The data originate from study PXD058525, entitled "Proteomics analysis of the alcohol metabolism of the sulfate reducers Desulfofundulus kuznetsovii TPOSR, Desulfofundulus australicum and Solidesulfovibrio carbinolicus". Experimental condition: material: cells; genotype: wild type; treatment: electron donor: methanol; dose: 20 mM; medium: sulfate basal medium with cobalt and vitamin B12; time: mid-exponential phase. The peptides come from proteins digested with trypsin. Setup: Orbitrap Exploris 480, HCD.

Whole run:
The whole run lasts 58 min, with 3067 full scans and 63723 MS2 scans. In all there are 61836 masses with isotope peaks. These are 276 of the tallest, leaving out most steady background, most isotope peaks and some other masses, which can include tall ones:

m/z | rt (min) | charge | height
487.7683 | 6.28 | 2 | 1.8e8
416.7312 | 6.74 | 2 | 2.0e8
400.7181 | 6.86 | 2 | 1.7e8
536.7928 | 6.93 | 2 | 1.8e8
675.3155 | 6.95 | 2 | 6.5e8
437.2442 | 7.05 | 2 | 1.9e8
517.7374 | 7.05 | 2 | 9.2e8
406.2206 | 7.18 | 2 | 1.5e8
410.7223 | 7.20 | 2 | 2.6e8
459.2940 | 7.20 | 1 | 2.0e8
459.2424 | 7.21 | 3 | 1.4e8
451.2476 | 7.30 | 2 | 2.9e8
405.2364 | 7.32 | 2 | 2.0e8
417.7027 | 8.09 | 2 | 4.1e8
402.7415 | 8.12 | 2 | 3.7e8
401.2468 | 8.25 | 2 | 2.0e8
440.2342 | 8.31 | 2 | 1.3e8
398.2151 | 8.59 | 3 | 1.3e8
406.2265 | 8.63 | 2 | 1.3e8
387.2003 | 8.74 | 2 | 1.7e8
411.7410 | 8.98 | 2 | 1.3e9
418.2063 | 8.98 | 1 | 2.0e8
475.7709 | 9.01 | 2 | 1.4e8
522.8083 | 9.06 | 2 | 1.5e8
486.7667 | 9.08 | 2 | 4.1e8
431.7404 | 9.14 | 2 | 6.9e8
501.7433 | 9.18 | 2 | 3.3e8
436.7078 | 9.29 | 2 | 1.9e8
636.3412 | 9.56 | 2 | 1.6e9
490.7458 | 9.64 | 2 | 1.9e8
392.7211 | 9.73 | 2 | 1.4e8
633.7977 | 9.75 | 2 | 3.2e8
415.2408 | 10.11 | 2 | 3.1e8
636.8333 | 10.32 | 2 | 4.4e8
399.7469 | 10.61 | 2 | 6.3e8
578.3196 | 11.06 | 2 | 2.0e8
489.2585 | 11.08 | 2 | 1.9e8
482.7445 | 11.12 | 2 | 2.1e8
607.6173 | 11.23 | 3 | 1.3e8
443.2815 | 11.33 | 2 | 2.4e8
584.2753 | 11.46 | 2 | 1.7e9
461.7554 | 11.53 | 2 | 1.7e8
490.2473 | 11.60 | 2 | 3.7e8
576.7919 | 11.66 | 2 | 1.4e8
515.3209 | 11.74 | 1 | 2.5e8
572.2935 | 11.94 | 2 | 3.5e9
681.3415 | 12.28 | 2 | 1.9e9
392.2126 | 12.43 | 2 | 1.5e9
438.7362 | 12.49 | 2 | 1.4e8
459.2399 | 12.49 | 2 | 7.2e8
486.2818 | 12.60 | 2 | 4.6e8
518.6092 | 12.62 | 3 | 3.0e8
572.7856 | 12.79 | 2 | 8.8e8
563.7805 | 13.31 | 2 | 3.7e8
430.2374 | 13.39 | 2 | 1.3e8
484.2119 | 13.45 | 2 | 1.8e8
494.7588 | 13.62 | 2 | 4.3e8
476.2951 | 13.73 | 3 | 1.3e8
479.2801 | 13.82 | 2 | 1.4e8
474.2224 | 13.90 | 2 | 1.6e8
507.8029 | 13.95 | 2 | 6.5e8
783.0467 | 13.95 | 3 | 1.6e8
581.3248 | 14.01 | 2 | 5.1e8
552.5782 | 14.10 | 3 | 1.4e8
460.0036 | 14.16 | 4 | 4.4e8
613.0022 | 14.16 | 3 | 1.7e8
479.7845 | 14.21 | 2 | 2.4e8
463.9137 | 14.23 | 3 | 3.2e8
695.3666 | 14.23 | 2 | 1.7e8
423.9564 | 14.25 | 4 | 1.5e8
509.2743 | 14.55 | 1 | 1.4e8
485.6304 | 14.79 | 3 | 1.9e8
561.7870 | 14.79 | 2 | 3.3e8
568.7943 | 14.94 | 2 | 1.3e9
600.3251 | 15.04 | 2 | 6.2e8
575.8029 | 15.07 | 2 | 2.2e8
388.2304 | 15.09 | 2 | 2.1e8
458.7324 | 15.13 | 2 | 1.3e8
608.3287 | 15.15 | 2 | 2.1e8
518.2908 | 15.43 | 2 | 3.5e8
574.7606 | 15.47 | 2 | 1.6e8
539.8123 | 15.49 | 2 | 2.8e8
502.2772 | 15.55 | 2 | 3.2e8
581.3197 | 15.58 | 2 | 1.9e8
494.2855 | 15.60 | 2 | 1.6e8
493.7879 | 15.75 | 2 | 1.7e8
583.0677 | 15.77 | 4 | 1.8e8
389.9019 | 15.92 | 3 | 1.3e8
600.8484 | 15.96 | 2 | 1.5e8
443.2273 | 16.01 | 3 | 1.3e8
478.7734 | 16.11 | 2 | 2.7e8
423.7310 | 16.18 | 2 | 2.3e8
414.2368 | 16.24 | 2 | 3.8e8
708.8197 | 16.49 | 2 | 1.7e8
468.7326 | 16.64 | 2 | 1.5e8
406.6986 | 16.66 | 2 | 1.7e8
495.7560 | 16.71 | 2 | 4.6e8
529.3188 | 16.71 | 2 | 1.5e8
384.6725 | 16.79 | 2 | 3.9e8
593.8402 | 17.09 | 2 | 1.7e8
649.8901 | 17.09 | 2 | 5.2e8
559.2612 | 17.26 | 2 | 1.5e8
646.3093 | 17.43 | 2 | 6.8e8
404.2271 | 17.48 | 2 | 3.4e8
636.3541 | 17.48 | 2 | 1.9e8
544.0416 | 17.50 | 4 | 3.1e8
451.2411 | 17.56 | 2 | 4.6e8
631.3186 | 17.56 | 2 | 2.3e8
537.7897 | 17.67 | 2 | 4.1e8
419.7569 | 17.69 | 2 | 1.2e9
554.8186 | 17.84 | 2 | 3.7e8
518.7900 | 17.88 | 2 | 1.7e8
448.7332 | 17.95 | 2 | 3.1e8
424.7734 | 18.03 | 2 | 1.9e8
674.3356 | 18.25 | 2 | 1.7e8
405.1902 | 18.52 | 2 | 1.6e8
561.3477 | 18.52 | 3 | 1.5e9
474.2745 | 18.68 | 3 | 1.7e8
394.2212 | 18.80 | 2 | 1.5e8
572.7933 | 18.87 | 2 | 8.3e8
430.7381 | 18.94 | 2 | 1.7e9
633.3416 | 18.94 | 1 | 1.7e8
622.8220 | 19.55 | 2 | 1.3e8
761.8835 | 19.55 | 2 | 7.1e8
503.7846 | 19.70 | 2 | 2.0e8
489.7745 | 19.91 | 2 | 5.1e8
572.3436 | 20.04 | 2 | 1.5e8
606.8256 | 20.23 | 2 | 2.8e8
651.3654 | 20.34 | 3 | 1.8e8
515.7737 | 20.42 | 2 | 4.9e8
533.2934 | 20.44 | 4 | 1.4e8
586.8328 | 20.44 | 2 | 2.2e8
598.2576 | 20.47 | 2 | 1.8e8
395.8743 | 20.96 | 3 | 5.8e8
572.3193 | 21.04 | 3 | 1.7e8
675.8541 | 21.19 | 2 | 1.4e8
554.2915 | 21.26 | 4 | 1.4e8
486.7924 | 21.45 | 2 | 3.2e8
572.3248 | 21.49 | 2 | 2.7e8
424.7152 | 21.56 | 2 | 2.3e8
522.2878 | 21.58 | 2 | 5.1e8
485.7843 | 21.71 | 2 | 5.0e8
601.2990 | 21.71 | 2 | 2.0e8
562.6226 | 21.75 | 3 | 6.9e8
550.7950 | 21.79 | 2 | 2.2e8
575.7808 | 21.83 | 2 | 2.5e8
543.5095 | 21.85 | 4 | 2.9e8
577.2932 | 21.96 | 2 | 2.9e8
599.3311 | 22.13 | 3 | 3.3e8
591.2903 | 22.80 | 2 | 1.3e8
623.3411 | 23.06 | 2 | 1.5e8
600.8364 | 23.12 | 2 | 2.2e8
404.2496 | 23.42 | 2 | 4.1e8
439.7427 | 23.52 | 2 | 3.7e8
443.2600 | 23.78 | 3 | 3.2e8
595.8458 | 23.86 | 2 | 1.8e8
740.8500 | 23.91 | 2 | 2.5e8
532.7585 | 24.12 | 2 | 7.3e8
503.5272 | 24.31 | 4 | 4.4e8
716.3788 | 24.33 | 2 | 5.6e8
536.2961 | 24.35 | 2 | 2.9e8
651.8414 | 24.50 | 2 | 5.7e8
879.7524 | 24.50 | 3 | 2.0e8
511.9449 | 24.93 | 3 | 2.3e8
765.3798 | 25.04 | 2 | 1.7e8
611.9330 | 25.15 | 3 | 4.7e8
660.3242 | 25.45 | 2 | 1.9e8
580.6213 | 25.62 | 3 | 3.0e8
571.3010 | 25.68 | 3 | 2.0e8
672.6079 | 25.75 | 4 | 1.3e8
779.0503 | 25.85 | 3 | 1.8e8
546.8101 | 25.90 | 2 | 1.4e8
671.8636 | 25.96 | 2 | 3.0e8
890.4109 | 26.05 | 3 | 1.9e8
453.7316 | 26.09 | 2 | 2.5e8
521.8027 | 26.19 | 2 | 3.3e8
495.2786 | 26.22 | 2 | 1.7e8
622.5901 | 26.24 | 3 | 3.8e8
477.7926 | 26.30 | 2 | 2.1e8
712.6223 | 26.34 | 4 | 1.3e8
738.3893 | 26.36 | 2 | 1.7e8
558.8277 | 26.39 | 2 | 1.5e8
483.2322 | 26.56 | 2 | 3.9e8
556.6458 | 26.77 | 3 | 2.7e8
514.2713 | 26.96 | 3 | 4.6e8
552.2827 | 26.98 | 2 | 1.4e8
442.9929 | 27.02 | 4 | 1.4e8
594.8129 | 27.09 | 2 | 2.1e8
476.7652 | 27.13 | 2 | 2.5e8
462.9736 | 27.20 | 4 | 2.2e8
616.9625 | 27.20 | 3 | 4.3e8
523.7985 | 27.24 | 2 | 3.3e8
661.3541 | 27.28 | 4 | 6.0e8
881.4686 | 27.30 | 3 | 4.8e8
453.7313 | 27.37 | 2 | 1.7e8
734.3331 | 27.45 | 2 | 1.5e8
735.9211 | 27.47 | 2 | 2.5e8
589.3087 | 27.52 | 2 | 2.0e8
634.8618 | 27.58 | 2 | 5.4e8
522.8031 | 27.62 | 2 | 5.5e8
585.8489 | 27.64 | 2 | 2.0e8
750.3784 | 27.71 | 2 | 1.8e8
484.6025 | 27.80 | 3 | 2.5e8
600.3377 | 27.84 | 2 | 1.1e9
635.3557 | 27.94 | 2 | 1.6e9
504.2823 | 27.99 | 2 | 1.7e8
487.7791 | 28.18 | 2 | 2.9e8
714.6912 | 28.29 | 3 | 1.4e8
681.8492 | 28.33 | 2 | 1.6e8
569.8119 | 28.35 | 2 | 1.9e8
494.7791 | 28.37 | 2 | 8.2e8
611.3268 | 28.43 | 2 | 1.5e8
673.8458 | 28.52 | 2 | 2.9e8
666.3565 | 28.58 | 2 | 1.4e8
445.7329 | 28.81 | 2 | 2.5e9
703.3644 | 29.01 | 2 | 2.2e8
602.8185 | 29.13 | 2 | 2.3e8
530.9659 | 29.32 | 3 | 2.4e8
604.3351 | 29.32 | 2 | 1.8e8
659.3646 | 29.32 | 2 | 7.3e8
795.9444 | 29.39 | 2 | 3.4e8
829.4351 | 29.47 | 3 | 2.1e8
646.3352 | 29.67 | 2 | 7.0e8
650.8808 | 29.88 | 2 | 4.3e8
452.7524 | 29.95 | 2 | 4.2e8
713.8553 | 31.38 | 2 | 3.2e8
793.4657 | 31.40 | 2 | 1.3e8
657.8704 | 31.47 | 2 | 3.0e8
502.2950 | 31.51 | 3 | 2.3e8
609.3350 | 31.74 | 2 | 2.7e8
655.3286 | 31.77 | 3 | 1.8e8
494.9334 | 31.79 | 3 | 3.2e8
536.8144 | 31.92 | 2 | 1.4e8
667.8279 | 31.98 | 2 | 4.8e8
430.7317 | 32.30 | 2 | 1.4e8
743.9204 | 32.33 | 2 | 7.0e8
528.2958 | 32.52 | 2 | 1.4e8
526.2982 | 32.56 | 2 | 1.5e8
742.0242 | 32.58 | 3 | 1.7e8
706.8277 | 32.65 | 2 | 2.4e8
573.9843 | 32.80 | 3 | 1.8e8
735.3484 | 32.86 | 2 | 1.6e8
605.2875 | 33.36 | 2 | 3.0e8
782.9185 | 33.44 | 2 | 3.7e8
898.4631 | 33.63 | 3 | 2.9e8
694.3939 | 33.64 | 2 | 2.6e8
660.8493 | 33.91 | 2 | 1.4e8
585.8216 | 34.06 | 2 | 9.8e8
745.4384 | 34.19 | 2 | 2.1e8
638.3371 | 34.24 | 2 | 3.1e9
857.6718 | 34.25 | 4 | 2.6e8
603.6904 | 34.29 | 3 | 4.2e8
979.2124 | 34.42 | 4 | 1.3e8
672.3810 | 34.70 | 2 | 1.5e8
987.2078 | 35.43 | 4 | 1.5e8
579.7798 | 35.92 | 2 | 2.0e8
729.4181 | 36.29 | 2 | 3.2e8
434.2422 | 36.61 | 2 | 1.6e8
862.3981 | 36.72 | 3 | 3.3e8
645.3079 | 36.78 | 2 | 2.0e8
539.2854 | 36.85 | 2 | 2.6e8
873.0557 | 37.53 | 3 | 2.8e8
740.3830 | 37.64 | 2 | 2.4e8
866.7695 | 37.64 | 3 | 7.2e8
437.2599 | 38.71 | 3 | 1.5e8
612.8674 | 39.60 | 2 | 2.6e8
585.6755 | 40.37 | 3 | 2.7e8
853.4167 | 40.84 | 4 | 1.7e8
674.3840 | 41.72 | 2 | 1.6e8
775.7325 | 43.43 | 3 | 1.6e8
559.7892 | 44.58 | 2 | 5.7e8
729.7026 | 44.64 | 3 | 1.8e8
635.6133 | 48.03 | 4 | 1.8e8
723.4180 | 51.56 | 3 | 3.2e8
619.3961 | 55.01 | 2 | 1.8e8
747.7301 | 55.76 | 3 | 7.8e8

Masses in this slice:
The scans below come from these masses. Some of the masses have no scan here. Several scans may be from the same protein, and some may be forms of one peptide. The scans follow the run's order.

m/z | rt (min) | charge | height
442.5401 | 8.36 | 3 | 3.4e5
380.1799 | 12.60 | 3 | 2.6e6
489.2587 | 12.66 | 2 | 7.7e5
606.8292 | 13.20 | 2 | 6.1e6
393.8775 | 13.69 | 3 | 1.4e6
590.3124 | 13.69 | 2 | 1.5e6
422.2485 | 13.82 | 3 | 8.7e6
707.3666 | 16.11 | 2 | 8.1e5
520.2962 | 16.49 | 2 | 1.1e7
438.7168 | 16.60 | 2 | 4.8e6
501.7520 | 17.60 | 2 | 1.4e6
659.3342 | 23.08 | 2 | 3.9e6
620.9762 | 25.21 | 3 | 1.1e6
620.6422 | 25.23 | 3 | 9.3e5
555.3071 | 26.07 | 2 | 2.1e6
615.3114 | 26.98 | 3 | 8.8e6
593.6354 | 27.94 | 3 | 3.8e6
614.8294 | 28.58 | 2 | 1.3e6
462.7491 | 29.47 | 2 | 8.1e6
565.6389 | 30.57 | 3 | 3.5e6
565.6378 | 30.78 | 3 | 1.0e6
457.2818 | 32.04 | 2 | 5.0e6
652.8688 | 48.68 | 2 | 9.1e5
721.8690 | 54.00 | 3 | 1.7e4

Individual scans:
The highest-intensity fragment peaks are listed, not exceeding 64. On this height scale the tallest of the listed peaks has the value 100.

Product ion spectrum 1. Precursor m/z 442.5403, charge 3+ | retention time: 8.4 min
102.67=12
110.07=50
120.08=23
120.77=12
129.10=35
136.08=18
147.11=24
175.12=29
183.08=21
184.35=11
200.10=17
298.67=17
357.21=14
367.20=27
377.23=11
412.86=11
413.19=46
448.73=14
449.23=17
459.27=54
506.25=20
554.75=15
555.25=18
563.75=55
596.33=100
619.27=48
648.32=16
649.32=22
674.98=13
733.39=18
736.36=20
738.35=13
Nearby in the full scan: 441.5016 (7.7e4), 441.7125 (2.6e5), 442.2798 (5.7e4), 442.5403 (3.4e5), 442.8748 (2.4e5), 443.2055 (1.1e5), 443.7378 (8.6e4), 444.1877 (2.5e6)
Best match: AQDDYHHGNLR [0.99]
Annotation: 596.33 y5, 563.75 y9^2+, 459.27 y4, 110.07 immonium H, 619.27 y10-NH3^2+, 175.12 y1, 367.20 y6^2+, 183.08 b2-NH3, 506.25 y8^2+, 555.25 y9-NH3^2+, 136.08 immonium Y, 733.39 y6, 298.67 y5^2+, 200.10 b2, 554.75 y9-H2O^2+, 448.73 y7^2+

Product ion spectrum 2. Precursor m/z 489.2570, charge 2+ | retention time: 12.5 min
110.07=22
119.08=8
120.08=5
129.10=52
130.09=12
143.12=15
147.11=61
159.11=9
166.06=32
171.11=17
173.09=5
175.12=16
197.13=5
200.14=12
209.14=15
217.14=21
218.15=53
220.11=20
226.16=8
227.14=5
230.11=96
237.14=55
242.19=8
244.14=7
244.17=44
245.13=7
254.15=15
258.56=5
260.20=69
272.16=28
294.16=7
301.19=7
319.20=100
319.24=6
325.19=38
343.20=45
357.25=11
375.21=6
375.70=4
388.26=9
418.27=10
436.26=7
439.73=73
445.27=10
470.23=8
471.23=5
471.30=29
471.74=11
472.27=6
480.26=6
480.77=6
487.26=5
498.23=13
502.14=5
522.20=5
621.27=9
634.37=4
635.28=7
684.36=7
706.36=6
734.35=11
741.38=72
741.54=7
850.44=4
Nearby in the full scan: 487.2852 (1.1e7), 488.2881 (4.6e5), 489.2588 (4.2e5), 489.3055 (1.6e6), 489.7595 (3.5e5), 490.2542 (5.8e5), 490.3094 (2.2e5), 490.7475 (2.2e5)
Best match: VHGPDDLPK [0.99]
Annotation: 439.73 y8^2+, 741.38 y7, 147.11 y1, 237.14 b2, 129.10 y1-H2O, 244.17 y2, 110.07 immonium H, 209.14 a2, 130.09 y1-NH3, 357.25 y3, 734.35 b7, 621.27 b6, 226.16 y2-H2O, 294.16 b3, 684.36 y6, 480.77 precursor-H2O^2+ isotope, 480.26 precursor-H2O^2+, 706.36 a7, 227.14 y2-NH3

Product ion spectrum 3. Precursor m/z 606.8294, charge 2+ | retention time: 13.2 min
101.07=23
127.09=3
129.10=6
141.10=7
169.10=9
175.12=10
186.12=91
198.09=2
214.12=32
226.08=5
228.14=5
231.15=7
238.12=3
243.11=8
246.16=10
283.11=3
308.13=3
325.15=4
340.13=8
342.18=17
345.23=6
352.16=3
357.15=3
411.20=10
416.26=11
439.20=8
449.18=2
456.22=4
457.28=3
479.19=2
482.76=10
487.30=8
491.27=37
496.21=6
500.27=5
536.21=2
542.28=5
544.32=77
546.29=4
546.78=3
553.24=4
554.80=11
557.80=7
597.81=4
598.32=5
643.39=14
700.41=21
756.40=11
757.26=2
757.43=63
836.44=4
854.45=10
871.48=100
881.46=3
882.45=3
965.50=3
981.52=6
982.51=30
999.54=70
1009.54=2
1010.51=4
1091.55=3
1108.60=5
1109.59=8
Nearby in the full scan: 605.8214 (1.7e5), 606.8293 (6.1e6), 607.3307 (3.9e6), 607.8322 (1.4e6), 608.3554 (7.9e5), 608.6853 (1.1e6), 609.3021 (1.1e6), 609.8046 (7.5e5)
Best match: NVQNGGVGAAVAR [0.99]
Annotation: 871.48 y10, 186.12 a2, 544.32 y6, 999.54 y11, 757.43 y9, 214.12 b2, 982.51 y11-NH3, 101.07 immonium Q, 700.41 y8, 342.18 b3, 643.39 y7, 416.26 y4, 246.16 y2, 854.45 y10-NH3, 175.12 y1, 243.11 int(QN), 487.30 y5, 439.20 b4-NH3, 345.23 y3, 500.27 y11^2+, 228.14 int(VQ), 598.32 precursor-NH3^2+, 456.22 b4, 325.15 b3-NH3, 553.24 b6-NH3

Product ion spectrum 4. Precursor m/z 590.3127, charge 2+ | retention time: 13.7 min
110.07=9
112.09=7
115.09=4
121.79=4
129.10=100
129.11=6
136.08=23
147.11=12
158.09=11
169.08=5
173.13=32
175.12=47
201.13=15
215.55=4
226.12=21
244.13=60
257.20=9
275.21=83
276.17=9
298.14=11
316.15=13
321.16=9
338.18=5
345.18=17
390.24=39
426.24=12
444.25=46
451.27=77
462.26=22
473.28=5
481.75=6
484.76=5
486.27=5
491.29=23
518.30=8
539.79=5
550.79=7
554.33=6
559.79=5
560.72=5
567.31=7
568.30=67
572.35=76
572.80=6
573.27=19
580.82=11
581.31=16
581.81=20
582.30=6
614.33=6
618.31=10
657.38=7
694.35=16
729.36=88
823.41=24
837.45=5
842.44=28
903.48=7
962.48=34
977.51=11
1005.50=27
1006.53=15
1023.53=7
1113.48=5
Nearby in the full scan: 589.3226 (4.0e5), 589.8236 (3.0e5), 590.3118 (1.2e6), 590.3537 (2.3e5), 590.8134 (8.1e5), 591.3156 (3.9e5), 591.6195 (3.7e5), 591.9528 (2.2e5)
Best match: TVREQDLYR [0.99]
Annotation: 729.36 b6, 451.27 y3, 175.12 y1, 962.48 y7-NH3, 173.13 a2, 842.44 b7, 1005.50 b8, 823.41 y6, 136.08 immonium Y, 581.81 precursor-NH3^2+, 694.35 y5, 581.31 precursor-H2O^2+, 201.13 b2, 158.09 y1-NH3, 977.51 a8, 321.16 y2-NH3, 112.09 immonium R-NH3, 129.11 immonium R, 614.33 b5, 481.75 y7-NH3^2+, 338.18 y2, 486.27 b4, 539.79 y8^2+

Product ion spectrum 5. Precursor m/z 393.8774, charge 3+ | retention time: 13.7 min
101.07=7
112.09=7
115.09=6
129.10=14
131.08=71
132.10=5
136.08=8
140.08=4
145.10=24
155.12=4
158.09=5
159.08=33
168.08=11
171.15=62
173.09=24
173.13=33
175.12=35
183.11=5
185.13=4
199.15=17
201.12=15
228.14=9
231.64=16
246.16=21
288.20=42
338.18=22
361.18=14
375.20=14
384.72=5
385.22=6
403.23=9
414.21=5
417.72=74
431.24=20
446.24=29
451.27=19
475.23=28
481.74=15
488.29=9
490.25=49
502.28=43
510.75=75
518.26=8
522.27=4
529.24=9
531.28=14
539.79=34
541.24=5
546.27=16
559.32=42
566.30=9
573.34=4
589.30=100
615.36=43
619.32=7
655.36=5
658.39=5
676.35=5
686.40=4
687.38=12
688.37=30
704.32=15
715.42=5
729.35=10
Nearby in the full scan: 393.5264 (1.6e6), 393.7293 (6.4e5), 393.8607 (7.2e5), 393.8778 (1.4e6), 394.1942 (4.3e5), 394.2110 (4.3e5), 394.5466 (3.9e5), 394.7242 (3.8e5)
The same neutral mass as scan 4, in a different charge state and at about the same time. The peaks in common include scan 4's b2, b6, y1, y2, y3 and y8^2+.
Best match: TVREQDLYR [0.99]
Annotation: 490.25 y7^2+, 175.12 y1, 539.79 y8^2+, 173.13 a2, 338.18 y2, 451.27 y3, 201.12 b2, 481.74 y7-NH3^2+, 531.28 y8-NH3^2+, 729.35 b6, 566.30 y4, 529.24 int(REQD), 136.08 immonium Y, 112.09 immonium R-NH3, 101.07 immonium Q, 385.22 int(VRE), 158.09 y1-NH3, 676.35 y5-H2O, 183.11 b2-H2O, 414.21 int(REQ)

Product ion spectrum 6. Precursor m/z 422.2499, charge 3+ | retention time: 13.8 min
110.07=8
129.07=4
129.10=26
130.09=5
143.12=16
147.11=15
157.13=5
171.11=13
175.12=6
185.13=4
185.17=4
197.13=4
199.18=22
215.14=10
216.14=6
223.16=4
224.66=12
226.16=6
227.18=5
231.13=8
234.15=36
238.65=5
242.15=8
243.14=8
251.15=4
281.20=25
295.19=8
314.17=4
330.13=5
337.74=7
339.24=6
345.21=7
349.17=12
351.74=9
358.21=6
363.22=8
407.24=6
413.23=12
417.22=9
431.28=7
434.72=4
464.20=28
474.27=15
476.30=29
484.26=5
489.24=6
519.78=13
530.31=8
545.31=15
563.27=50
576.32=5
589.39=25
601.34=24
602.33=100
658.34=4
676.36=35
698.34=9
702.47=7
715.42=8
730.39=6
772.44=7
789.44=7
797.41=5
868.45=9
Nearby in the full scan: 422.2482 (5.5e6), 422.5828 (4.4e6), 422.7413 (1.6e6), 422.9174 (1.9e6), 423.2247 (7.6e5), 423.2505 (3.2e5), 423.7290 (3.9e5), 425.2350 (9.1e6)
Best match: PKHILIVDDSK [0.99]
Annotation: 563.27 y5, 234.15 y2, 676.36 y6, 476.30 b4, 464.20 y4, 129.10 y1-H2O, 589.39 b5, 147.11 y1, 349.17 y3, 351.74 b6^2+, 110.07 immonium H, 295.19 b5^2+, 363.22 b3, 702.47 b6, 789.44 y7, 226.16 b2, 216.14 y2-H2O, 130.09 y1-NH3, 238.65 b4^2+, 330.13 int(VDD)
Further peaks fit a co-eluting peptide: AGLGAEAVR/2 at m/z 422.24, with 129.07 b2, 175.12 y1, 242.15 b3, 474.27 y4, 602.33 y6, 715.42 y7, 772.44 y8

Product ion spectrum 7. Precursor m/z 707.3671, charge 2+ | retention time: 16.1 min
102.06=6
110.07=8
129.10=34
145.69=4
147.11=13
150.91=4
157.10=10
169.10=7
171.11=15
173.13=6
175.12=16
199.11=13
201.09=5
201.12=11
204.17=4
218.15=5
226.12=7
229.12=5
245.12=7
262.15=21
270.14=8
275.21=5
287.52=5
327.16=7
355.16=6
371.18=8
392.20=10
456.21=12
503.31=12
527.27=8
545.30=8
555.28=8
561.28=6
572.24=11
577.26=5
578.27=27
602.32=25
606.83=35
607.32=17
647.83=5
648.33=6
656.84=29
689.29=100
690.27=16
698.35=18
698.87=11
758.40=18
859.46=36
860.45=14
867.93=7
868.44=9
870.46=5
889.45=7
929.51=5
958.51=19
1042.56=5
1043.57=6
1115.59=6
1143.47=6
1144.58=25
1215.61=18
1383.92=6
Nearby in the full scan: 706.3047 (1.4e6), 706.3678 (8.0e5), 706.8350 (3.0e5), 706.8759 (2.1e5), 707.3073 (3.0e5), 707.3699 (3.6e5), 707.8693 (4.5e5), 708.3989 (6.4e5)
Best match: TPAGEVTGVGPETAK [0.99]
Annotation: 859.46 y9, 129.10 y1-H2O, 656.84 y14^2+, 602.32 y6, 1144.58 y12, 958.51 y10, 698.35 precursor-H2O^2+, 758.40 y8, 1215.61 y13, 171.11 a2, 147.11 y1, 199.11 b2, 456.21 b5, 201.12 y2-NH3, 270.14 b3, 555.28 b6, 527.27 y5-H2O, 545.30 y5, 327.16 b4, 226.12 int(PAG), 648.33 y14-NH3^2+, 102.06 immonium E, 647.83 y14-H2O^2+, 218.15 y2

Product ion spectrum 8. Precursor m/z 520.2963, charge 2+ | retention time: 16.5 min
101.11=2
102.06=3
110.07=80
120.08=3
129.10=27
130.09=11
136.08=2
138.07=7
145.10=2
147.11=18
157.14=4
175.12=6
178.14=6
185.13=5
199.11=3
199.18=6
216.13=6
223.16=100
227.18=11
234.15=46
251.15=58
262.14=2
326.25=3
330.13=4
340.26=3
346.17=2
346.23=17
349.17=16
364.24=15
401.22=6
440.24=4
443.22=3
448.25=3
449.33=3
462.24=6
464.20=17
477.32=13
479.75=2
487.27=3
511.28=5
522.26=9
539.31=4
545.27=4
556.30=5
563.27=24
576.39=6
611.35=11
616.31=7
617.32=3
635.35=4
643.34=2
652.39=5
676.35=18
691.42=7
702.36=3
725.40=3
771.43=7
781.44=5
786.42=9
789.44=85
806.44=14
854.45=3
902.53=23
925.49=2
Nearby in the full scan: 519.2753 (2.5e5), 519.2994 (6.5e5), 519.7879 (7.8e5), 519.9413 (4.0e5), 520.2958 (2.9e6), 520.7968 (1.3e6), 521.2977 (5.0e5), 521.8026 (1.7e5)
Against scan 6, this peptide measures about 225.15 Da lighter. The peaks in common include that scan's y1, y2, y3, y4, y5, y6 and y7. Moved by the same mass: that scan's b4 to 251.15 (b2 here), b5 to 364.24 (b3 here), b6 to 477.32 (b4 here).
Best match: HILIVDDSK [0.99]
Annotation: 223.16 a2, 789.44 y7, 110.07 immonium H, 251.15 b2, 234.15 y2, 129.10 y1-H2O, 563.27 y5, 902.53 y8, 676.35 y6, 147.11 y1, 346.23 b3-H2O, 464.20 y4, 349.17 y3, 364.24 b3, 806.44 b7, 477.32 b4, 130.09 y1-NH3, 227.18 int(IL), 691.42 b6, 771.43 y7-H2O, 216.13 y2-H2O, 576.39 b5, 199.18 int(IL-CO), 545.27 y5-H2O, 330.13 int(VDD), 340.26 int(ILI), 443.22 int(IVDD), 326.25 int(LIV), 101.11 immonium K
Further peaks fit a co-eluting peptide: RTATGEIGHLPYDK/3 at m/z 519.94, with 262.14 y2, 487.27 b5, 522.26 y4, 616.31 b6, 786.42 b8

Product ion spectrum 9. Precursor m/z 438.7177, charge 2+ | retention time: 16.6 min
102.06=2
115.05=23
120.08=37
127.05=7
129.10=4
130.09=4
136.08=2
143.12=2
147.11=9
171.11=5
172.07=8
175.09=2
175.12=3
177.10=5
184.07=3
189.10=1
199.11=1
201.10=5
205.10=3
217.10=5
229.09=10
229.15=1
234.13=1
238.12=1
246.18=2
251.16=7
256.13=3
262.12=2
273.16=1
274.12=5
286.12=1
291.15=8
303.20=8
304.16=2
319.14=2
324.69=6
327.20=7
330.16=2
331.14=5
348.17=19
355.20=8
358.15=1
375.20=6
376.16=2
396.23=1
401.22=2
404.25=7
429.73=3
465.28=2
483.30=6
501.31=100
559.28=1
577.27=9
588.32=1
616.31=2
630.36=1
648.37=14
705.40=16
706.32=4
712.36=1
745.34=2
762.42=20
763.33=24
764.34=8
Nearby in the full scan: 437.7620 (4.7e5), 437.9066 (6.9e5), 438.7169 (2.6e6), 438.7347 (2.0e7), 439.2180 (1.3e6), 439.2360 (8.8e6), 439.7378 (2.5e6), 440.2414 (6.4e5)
Best match: no peptide assigned
Part of the spectrum fits: GGGGFPTGVK/2 at m/z 438.73, with 115.05 b2, 147.11 y1, 172.07 b3, 229.09 b4, 246.18 y2, 303.20 y3, 376.16 b5, 404.25 y4, 501.31 y5, 648.37 y6, 705.40 y7, 762.42 y8

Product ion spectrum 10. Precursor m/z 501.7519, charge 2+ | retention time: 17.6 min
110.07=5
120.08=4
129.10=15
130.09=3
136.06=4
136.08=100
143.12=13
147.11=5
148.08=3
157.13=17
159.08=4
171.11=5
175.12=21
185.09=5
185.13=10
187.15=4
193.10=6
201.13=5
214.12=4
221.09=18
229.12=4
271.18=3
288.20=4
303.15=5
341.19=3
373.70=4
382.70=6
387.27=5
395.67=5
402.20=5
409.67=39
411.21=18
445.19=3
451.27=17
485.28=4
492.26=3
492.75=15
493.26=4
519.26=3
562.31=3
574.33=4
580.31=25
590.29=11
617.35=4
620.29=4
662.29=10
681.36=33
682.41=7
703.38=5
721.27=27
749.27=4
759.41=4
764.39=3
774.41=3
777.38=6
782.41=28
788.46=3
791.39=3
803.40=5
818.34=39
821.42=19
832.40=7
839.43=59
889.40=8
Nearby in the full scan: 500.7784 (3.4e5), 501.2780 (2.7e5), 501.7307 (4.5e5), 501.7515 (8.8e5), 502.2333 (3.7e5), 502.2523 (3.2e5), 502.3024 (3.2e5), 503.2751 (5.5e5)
Best match: YGTTEYIR [0.99]
Annotation: 136.08 immonium Y, 839.43 y7, 681.36 y5, 782.41 y6, 580.31 y4, 175.12 y1, 821.42 y7-H2O, 221.09 b2, 411.21 y7-H2O^2+, 451.27 y3, 492.75 precursor-H2O^2+, 193.10 a2, 382.70 y6-H2O^2+, 288.20 y2, 159.08 int(GT), 341.19 y5^2+, 271.18 y2-NH3, 764.39 y6-H2O

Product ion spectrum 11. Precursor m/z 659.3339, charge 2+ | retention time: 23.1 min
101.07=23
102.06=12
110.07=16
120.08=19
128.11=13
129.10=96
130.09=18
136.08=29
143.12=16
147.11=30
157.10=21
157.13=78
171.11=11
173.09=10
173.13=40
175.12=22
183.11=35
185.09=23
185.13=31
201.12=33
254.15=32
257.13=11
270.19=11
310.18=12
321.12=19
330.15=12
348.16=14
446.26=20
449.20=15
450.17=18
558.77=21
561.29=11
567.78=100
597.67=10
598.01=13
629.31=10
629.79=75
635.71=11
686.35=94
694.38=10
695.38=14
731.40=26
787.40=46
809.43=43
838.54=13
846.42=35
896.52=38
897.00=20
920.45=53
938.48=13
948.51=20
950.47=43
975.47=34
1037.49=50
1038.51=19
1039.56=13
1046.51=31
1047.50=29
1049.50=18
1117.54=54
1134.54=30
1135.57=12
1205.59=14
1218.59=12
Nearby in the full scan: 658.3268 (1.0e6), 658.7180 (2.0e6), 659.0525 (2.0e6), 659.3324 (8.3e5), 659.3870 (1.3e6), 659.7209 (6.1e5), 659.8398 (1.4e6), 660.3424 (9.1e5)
Best match: VTAAEDGLDGLEK [0.99]
Annotation: 129.10 y1-H2O, 1117.54 y11, 173.13 a2, 846.42 y8, 183.11 b2-H2O, 975.47 y9, 201.12 b2, 254.15 b3-H2O, 1046.51 y10, 147.11 y1, 731.40 y7, 446.26 y4, 130.09 y1-NH3, 1218.59 y12, 102.06 immonium E, 561.29 y5

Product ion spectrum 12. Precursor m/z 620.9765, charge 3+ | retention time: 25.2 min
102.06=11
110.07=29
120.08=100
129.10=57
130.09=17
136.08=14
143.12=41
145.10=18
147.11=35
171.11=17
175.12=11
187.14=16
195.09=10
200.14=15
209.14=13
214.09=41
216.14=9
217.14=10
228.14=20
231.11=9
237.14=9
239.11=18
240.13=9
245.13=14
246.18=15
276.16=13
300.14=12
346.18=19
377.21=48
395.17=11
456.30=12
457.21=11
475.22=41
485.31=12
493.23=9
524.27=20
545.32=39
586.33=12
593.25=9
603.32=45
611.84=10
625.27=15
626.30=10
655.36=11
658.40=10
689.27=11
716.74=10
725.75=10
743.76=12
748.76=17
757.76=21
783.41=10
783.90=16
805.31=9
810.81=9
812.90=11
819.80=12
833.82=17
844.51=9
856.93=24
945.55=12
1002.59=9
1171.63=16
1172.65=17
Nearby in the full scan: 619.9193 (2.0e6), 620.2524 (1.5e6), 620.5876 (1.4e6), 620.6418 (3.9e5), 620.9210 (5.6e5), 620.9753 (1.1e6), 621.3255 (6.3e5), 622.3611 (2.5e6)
Best match: FM(+15.99)EQHPETSVLPMAVK with an M+1 precursor [0.90] / FMEQH(+15.99)PETSVLPMAVK with an M+1 precursor [0.10]
Same sequence; the site is what is uncertain.
Annotation for the first candidate: 120.08 immonium F, 129.10 y1-H2O, 545.32 y5, 147.11 y1, 110.07 immonium H, 856.93 y15^2+, 130.09 y1-NH3, 246.18 y2, 945.55 y9, 300.14 int(PMA), 586.33 y11^2+, 689.27 b5, 395.17 int(EQH), 102.06 immonium E, 658.40 y6, 783.41 y14^2+, 231.11 b2-CH4SO, 593.25 b10-NH3^2+, 844.51 y8

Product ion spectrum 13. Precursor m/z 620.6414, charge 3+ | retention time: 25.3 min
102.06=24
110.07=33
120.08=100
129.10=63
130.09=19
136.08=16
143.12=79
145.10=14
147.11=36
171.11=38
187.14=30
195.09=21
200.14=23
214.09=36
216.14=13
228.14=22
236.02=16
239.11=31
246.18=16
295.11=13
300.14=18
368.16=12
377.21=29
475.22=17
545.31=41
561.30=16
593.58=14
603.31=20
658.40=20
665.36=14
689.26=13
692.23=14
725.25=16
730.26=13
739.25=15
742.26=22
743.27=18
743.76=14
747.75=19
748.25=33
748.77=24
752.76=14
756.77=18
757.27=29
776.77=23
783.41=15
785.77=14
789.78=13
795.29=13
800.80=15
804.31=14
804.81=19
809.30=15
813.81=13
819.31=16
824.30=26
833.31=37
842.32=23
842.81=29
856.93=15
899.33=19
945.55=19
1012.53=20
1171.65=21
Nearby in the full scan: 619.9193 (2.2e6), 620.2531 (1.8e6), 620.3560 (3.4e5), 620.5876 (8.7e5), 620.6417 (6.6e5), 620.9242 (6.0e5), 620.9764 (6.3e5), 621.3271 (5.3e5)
Best match: FM(+15.99)EQHPETSVLPMAVK [0.99]
Annotation: 120.08 immonium F, 129.10 y1-H2O, 545.31 y5, 147.11 y1, 110.07 immonium H, 102.06 immonium E, 1171.65 y11, 658.40 y6, 130.09 y1-NH3, 945.55 y9, 300.14 int(PMA), 246.18 y2, 783.41 y14^2+, 856.93 y15^2+, 689.26 b5, 295.11 b2

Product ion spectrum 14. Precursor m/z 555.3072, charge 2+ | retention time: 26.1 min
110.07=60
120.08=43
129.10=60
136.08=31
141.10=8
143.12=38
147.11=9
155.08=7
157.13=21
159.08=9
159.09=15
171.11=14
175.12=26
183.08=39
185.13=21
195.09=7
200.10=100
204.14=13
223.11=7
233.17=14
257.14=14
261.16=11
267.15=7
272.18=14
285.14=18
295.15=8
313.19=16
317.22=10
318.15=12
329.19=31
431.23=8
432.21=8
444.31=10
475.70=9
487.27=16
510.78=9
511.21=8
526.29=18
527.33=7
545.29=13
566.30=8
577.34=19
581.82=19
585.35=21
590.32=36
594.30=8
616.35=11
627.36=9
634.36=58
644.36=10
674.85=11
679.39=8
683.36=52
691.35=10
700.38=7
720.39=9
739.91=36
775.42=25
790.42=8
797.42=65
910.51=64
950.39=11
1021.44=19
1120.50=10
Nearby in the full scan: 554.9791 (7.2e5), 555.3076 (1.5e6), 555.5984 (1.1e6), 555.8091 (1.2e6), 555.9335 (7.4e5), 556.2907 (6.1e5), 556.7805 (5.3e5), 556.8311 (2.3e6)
Best match: AQLYGPYLGK [0.99]
Annotation: 200.10 b2, 797.42 y7, 910.51 y8, 129.10 y1-H2O, 634.36 y6, 183.08 b2-NH3, 136.08 immonium Y, 577.34 y5, 313.19 b3, 204.14 y2, 318.15 int(YGP), 317.22 y3, 147.11 y1, 431.23 int(LYGP)

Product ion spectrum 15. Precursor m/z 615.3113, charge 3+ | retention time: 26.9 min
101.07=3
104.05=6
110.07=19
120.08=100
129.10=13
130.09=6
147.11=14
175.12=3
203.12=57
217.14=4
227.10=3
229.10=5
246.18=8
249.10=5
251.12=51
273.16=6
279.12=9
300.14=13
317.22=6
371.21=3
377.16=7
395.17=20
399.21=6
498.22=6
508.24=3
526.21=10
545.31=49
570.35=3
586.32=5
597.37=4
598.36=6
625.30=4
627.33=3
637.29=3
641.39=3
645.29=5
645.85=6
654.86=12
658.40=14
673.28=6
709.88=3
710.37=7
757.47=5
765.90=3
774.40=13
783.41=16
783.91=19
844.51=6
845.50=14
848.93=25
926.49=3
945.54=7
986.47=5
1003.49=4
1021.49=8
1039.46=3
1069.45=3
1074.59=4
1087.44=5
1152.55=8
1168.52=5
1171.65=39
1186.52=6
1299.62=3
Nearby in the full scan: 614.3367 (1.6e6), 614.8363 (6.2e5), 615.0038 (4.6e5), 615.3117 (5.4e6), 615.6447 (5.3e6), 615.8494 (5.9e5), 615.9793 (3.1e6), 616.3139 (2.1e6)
Relative to scan 13, this peptide measures about 15.99 Da lighter. Recurring here: scan 13's y1, y2, y5, y6, y9, y11 and y14^2+. Moved by the same mass, divided by the ion's charge: scan 13's b2 to 279.12, b5 to 673.28, y15^2+ to 848.93.
Best match: FMEQHPETSVLPMAVK [0.99]
Annotation: 120.08 immonium F, 251.12 a2, 545.31 y5, 1171.65 y11, 848.93 y15^2+, 395.17 int(EQH), 783.91 y14^2+ isotope, 110.07 immonium H, 783.41 y14^2+, 147.11 y1, 658.40 y6, 300.14 int(PMA), 129.10 y1-H2O, 774.40 y14-H2O^2+, 654.86 y12^2+, 526.21 int(MEQH), 279.12 b2, 246.18 y2, 945.54 y9, 377.16 b6-NH3^2+, 710.37 y13-NH3^2+, 844.51 y8, 317.22 y3, 273.16 y5^2+, 130.09 y1-NH3, 104.05 immonium M, 673.28 b5, 1186.52 b10, 645.85 y12-H2O^2+, 399.21 int(PMAV), 586.32 y11^2+, 1087.44 b9, 1168.52 b10-H2O, 757.47 y7, 229.10 int(PM), 645.29 a5, 1074.59 y10, 1299.62 b11, 101.07 immonium Q, 227.10 int(PE), 709.88 y13-H2O^2+, 1069.45 b9-H2O

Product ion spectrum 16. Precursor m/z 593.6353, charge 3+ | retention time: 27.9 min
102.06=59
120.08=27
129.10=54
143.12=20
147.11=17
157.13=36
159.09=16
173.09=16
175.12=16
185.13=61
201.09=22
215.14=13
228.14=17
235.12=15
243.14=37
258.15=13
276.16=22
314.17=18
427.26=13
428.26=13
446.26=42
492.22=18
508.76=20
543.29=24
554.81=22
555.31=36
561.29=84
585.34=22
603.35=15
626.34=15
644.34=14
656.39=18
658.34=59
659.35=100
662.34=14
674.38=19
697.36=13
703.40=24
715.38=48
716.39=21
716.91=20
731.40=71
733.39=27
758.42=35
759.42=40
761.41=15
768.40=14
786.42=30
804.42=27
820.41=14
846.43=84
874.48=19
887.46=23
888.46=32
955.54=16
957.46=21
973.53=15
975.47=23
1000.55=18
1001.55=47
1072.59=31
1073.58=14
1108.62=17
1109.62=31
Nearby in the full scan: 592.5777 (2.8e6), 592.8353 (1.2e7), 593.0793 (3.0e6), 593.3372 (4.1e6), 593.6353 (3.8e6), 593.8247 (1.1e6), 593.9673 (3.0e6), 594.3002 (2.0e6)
Against scan 11, the neutral mass is about 461.23 Da heavier. The peaks in common include scan 11's y1, y4, y5, y7, y8 and y9.
Best match: EGFKVTAAEDGLDGLEK [0.99]
Annotation: 846.43 y8, 561.29 y5, 731.40 y7, 102.06 a1, 129.10 y1-H2O, 715.38 b7-H2O, 446.26 y4, 786.42 b8-H2O, 733.39 b7, 120.08 immonium F, 543.29 b5-H2O, 975.47 y9, 276.16 y2, 957.46 y9-H2O, 674.38 y6, 147.11 y1, 644.34 b6-H2O, 258.15 y2-H2O

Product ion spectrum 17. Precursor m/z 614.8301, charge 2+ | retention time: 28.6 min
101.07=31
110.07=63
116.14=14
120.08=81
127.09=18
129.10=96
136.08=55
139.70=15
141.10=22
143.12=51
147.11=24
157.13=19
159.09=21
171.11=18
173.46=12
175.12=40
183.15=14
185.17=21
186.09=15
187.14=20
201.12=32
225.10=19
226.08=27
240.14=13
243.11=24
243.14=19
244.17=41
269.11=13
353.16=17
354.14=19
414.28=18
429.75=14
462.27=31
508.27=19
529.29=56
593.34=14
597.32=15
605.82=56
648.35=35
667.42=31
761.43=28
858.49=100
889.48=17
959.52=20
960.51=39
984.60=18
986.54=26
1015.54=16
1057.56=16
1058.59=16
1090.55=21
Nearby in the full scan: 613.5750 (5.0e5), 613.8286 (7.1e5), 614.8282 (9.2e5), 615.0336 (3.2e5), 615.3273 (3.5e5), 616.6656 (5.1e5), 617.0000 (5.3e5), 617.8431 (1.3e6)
Best match: QNQPLWSLSR [0.99]
Annotation: 858.49 y7, 605.82 precursor-H2O^2+, 175.12 y1, 648.35 y5, 462.27 y4, 101.07 a1, 761.43 y6, 226.08 b2-NH3, 986.54 y8, 243.11 b2, 159.09 immonium W, 225.10 b2-H2O, 354.14 b3-NH3, 353.16 b3-H2O, 429.75 y7^2+

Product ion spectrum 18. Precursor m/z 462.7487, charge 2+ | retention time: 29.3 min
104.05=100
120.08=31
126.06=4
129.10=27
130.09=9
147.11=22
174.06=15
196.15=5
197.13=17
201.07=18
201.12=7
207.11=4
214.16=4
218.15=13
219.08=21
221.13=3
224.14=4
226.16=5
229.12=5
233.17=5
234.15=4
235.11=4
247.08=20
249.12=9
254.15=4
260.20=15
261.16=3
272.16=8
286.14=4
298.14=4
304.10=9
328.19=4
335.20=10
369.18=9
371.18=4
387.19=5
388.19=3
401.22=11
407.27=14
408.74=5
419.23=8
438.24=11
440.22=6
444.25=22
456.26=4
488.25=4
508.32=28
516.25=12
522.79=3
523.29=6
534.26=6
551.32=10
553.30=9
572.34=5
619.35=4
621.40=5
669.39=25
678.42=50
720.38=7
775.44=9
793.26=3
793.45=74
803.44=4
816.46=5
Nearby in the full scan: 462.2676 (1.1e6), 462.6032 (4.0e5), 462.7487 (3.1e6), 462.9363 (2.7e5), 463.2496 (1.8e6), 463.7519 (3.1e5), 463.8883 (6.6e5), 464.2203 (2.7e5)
Best match: MDGITFIK [0.99]
Annotation: 104.05 immonium M, 793.45 y7, 678.42 y6, 120.08 immonium F, 508.32 y4, 129.10 y1-H2O, 147.11 y1, 219.08 a2, 247.08 b2, 260.20 y2, 407.27 y3, 130.09 y1-NH3, 304.10 b3, 775.44 y7-H2O, 249.12 int(TF), 272.16 int(GIT), 419.23 int(GITF), 621.40 y5, 387.19 int(DGIT), 233.17 int(FI-CO), 254.15 int(GIT-H2O), 286.14 int(DGI), 261.16 int(FI), 221.13 int(TF-CO)

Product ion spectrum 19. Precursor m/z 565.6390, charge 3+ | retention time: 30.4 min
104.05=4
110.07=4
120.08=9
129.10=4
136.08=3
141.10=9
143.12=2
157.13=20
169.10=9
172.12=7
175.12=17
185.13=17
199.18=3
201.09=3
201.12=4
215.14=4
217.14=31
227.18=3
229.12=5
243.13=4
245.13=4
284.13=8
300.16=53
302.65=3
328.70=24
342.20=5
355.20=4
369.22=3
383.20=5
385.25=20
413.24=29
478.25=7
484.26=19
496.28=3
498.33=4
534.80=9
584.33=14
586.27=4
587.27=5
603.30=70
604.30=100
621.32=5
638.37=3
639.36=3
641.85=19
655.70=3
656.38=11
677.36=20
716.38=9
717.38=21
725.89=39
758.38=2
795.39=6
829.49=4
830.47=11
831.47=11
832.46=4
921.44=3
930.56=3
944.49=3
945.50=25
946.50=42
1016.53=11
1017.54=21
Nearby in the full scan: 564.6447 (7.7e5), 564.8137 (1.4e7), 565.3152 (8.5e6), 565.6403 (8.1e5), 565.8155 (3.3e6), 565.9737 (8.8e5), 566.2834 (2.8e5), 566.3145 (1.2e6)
Best match: MIPADVLSPDPLRDR [0.99]
Annotation: 725.89 y13^2+, 217.14 a2, 328.70 y5^2+, 717.38 y13-NH3^2+, 677.36 y12^2+, 641.85 y11^2+, 484.26 y13^3+, 175.12 y1, 584.33 y10^2+, 656.38 y5, 534.80 y9^2+, 284.13 int(PAD), 478.25 y8^2+, 383.20 int(PADV), 245.13 b2, 104.05 immonium M, 638.37 y5-H2O, 496.28 int(PADVL), 639.36 y5-NH3
Further peaks fit a co-eluting peptide: IADLIPAMER/2 at m/z 564.81, with 185.13 b2, 300.16 b3, 413.24 b4, 603.30 y5, 716.38 y6, 944.49 y8

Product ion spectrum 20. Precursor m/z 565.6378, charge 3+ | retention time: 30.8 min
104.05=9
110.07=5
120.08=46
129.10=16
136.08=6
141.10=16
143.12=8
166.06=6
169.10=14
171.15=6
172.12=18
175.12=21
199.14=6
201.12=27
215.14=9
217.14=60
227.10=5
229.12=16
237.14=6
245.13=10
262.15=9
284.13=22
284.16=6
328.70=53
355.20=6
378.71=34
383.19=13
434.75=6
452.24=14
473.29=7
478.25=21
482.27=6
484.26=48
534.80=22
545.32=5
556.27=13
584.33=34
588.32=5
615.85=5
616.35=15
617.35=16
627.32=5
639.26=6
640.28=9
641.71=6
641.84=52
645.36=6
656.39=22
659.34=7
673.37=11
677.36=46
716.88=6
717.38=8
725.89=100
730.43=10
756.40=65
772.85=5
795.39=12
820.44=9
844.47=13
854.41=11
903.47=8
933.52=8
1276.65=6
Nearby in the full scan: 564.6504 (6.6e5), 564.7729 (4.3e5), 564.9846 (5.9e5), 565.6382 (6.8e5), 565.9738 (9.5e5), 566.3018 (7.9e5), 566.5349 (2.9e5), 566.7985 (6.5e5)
Same precursor as scan 19 and at about the same time. The peaks in common include scan 19's y5^2+, y8^2+, y9^2+, y10^2+, y11^2+, y12^2+, y13^2+ and y13^3+.
Best match: MIPADVLSPDPLRDR [0.99]
Annotation: 725.89 y13^2+, 217.14 a2, 328.70 y5^2+, 641.84 y11^2+, 484.26 y13^3+, 677.36 y12^2+, 584.33 y10^2+, 201.12 int(LS), 284.13 int(PAD), 534.80 y9^2+, 656.39 y5, 175.12 y1, 478.25 y8^2+, 141.10 int(PA-CO), 169.10 int(PA), 383.19 int(PADV), 245.13 b2, 104.05 immonium M, 717.38 y13-H2O^2+ isotope, 716.88 y13-H2O^2+, 482.27 int(DPLR), 627.32 b6
Further peaks fit a co-eluting peptide: VVIFGVVNER/2 at m/z 566.34, with 199.14 b2, 616.35 y5, 673.37 y6, 820.44 y7, 933.52 y8

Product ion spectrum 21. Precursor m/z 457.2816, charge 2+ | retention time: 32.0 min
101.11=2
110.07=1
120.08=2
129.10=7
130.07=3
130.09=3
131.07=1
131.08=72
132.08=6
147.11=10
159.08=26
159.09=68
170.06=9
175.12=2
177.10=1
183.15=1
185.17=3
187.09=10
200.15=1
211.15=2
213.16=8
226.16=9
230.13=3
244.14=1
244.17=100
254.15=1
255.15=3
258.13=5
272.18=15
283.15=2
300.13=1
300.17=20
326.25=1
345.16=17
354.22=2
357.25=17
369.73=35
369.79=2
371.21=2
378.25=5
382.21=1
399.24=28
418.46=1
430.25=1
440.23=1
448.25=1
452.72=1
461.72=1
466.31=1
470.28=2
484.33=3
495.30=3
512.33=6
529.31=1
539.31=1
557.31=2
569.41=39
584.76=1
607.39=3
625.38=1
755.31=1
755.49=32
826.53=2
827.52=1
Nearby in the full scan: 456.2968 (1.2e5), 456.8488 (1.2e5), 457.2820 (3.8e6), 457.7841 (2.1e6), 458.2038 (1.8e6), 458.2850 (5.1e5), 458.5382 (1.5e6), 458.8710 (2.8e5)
Best match: SAWLVIPK [0.99]
Annotation: 244.17 y2, 131.08 a2, 159.09 immonium W, 569.41 y5, 369.73 y6-NH3^2+, 755.49 y6, 399.24 int(WLV), 159.08 b2, 300.17 int(WL), 357.25 y3, 345.16 b3, 272.18 int(WL-CO), 147.11 y1, 226.16 y2-H2O, 213.16 int(LV), 129.10 y1-H2O, 512.33 int(WLVI), 258.13 int(AW), 378.25 y6^2+, 130.09 y1-NH3, 185.17 int(LV-CO), 230.13 int(AW-CO), 557.31 b5, 211.15 int(IP), 371.21 int(AWL), 826.53 y7, 101.11 immonium K, 470.28 int(AWLV), 440.23 b4-H2O, 183.15 int(IP-CO), 326.25 int(LVI), 529.31 a5

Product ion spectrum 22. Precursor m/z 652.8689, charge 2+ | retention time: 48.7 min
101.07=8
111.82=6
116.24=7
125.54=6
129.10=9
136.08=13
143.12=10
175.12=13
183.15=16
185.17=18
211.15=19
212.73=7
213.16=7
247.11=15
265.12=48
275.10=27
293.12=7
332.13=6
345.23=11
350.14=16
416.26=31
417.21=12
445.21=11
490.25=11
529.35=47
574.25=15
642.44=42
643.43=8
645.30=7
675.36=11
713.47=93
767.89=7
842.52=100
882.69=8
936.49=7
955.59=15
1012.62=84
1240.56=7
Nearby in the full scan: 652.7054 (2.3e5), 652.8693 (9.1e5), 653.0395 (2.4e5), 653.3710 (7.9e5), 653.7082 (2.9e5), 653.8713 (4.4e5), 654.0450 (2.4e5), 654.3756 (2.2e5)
Best match: EYGLEALLAAVR [0.99]
Annotation: 842.52 y8, 713.47 y7, 1012.62 y10, 265.12 a2, 529.35 y5, 642.44 y6, 416.26 y4, 275.10 b2-H2O, 350.14 b3, 955.59 y9, 574.25 b5-H2O, 175.12 y1, 136.08 immonium Y, 345.23 y3, 445.21 b4-H2O, 293.12 b2, 645.30 b6-H2O, 332.13 b3-H2O

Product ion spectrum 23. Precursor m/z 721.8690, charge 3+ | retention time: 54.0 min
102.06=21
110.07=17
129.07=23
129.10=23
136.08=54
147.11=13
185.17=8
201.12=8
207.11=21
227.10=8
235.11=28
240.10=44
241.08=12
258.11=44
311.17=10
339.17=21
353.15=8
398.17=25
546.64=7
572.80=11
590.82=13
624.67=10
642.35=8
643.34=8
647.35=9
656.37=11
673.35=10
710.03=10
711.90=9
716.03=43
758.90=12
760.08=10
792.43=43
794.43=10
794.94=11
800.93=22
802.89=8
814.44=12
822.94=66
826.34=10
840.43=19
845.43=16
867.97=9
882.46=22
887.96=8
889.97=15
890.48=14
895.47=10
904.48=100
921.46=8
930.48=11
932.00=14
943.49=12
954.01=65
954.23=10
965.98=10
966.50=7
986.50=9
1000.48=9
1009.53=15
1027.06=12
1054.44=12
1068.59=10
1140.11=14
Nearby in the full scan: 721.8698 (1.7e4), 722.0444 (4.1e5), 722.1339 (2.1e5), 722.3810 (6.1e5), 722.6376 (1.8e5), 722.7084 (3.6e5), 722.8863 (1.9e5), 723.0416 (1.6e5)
Best match: no peptide assigned

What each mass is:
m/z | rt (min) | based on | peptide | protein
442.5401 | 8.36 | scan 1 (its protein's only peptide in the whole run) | AQDDYHHGNLR | TetR/AcrR family transcriptional regulator (A0A4P6HIX6) (rests on one peptide)
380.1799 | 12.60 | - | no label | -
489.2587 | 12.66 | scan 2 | VHGPDDLPK | ABC transporter substrate-binding protein (A0A4P6HPP9)
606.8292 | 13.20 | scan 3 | NVQNGGVGAAVAR | Glycosyltransferase family 2 protein (A0A4P6HQZ3)
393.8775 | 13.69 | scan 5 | TVREQDLYR | Response regulator (A0A4P6HHR8)
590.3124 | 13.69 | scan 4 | TVREQDLYR | Response regulator (A0A4P6HHR8)
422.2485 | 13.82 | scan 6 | PKHILIVDDSK | Response regulator (A0A4P6HHR8)
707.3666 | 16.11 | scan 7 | TPAGEVTGVGPETAK | ABC transporter substrate-binding protein (A0A4P6HRK1)
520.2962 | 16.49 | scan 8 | HILIVDDSK | Response regulator (A0A4P6HHR8)
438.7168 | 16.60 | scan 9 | no label | -
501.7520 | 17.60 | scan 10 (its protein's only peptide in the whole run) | YGTTEYIR | Phosphohydrolase (A0A4P6HRK0) (rests on one peptide)
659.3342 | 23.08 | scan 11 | VTAAEDGLDGLEK | Response regulator (A0A4P6HHR8)
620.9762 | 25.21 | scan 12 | FM(+15.99)EQHPETSVLPMAVK with an M+1 precursor (site uncertain) | Glycosyltransferase family 2 protein (A0A4P6HQZ3)
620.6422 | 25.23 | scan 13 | FM(+15.99)EQHPETSVLPMAVK | Glycosyltransferase family 2 protein (A0A4P6HQZ3)
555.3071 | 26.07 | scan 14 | AQLYGPYLGK | ABC transporter substrate-binding protein (A0A4P6HPP9)
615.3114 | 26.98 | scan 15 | FMEQHPETSVLPMAVK | Glycosyltransferase family 2 protein (A0A4P6HQZ3)
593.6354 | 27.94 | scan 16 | EGFKVTAAEDGLDGLEK | Response regulator (A0A4P6HHR8)
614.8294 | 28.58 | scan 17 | QNQPLWSLSR | ABC transporter substrate-binding protein (A0A4P6HRK1)
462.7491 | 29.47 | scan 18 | MDGITFIK | Response regulator (A0A4P6HHR8)
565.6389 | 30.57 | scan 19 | MIPADVLSPDPLRDR | Glycosyltransferase family 2 protein (A0A4P6HQZ3)
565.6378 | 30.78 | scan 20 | MIPADVLSPDPLRDR | Glycosyltransferase family 2 protein (A0A4P6HQZ3)
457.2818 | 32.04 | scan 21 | SAWLVIPK | Glycosyltransferase family 2 protein (A0A4P6HQZ3)
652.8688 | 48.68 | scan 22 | EYGLEALLAAVR | ABC transporter substrate-binding protein (A0A4P6HPP9)
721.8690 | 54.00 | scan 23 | no label | -

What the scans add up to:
- Scans 2, 14 and 22: 3 peptides of ABC transporter substrate-binding protein (C3Y92_12870, A0A4P6HPP9, Solidesulfovibrio carbinolicus). These scans cover residues 82-93, 247-255 and 358-367 of its 371 residues.
- Scans 3, 12, 13, 15, 19, 20 and 21: 4 peptides of Glycosyltransferase family 2 protein (C3Y92_20005, A0A4P6HQZ3, Solidesulfovibrio carbinolicus). These scans cover residues 52-67, 81-95, 101-113 and 164-171 of its 353 residues.
- Scans 4, 5, 6, 8, 11, 16 and 18: 6 peptides of Response regulator (C3Y92_05205, A0A4P6HHR8, Solidesulfovibrio carbinolicus). These scans cover residues 2-12, 25-41 and 60-76 of its 122 residues.
- Scans 7 and 17: 2 peptides of ABC transporter substrate-binding protein (C3Y92_12140, A0A4P6HRK1, Solidesulfovibrio carbinolicus). These scans cover residues 55-69 and 271-280 of its 280 residues.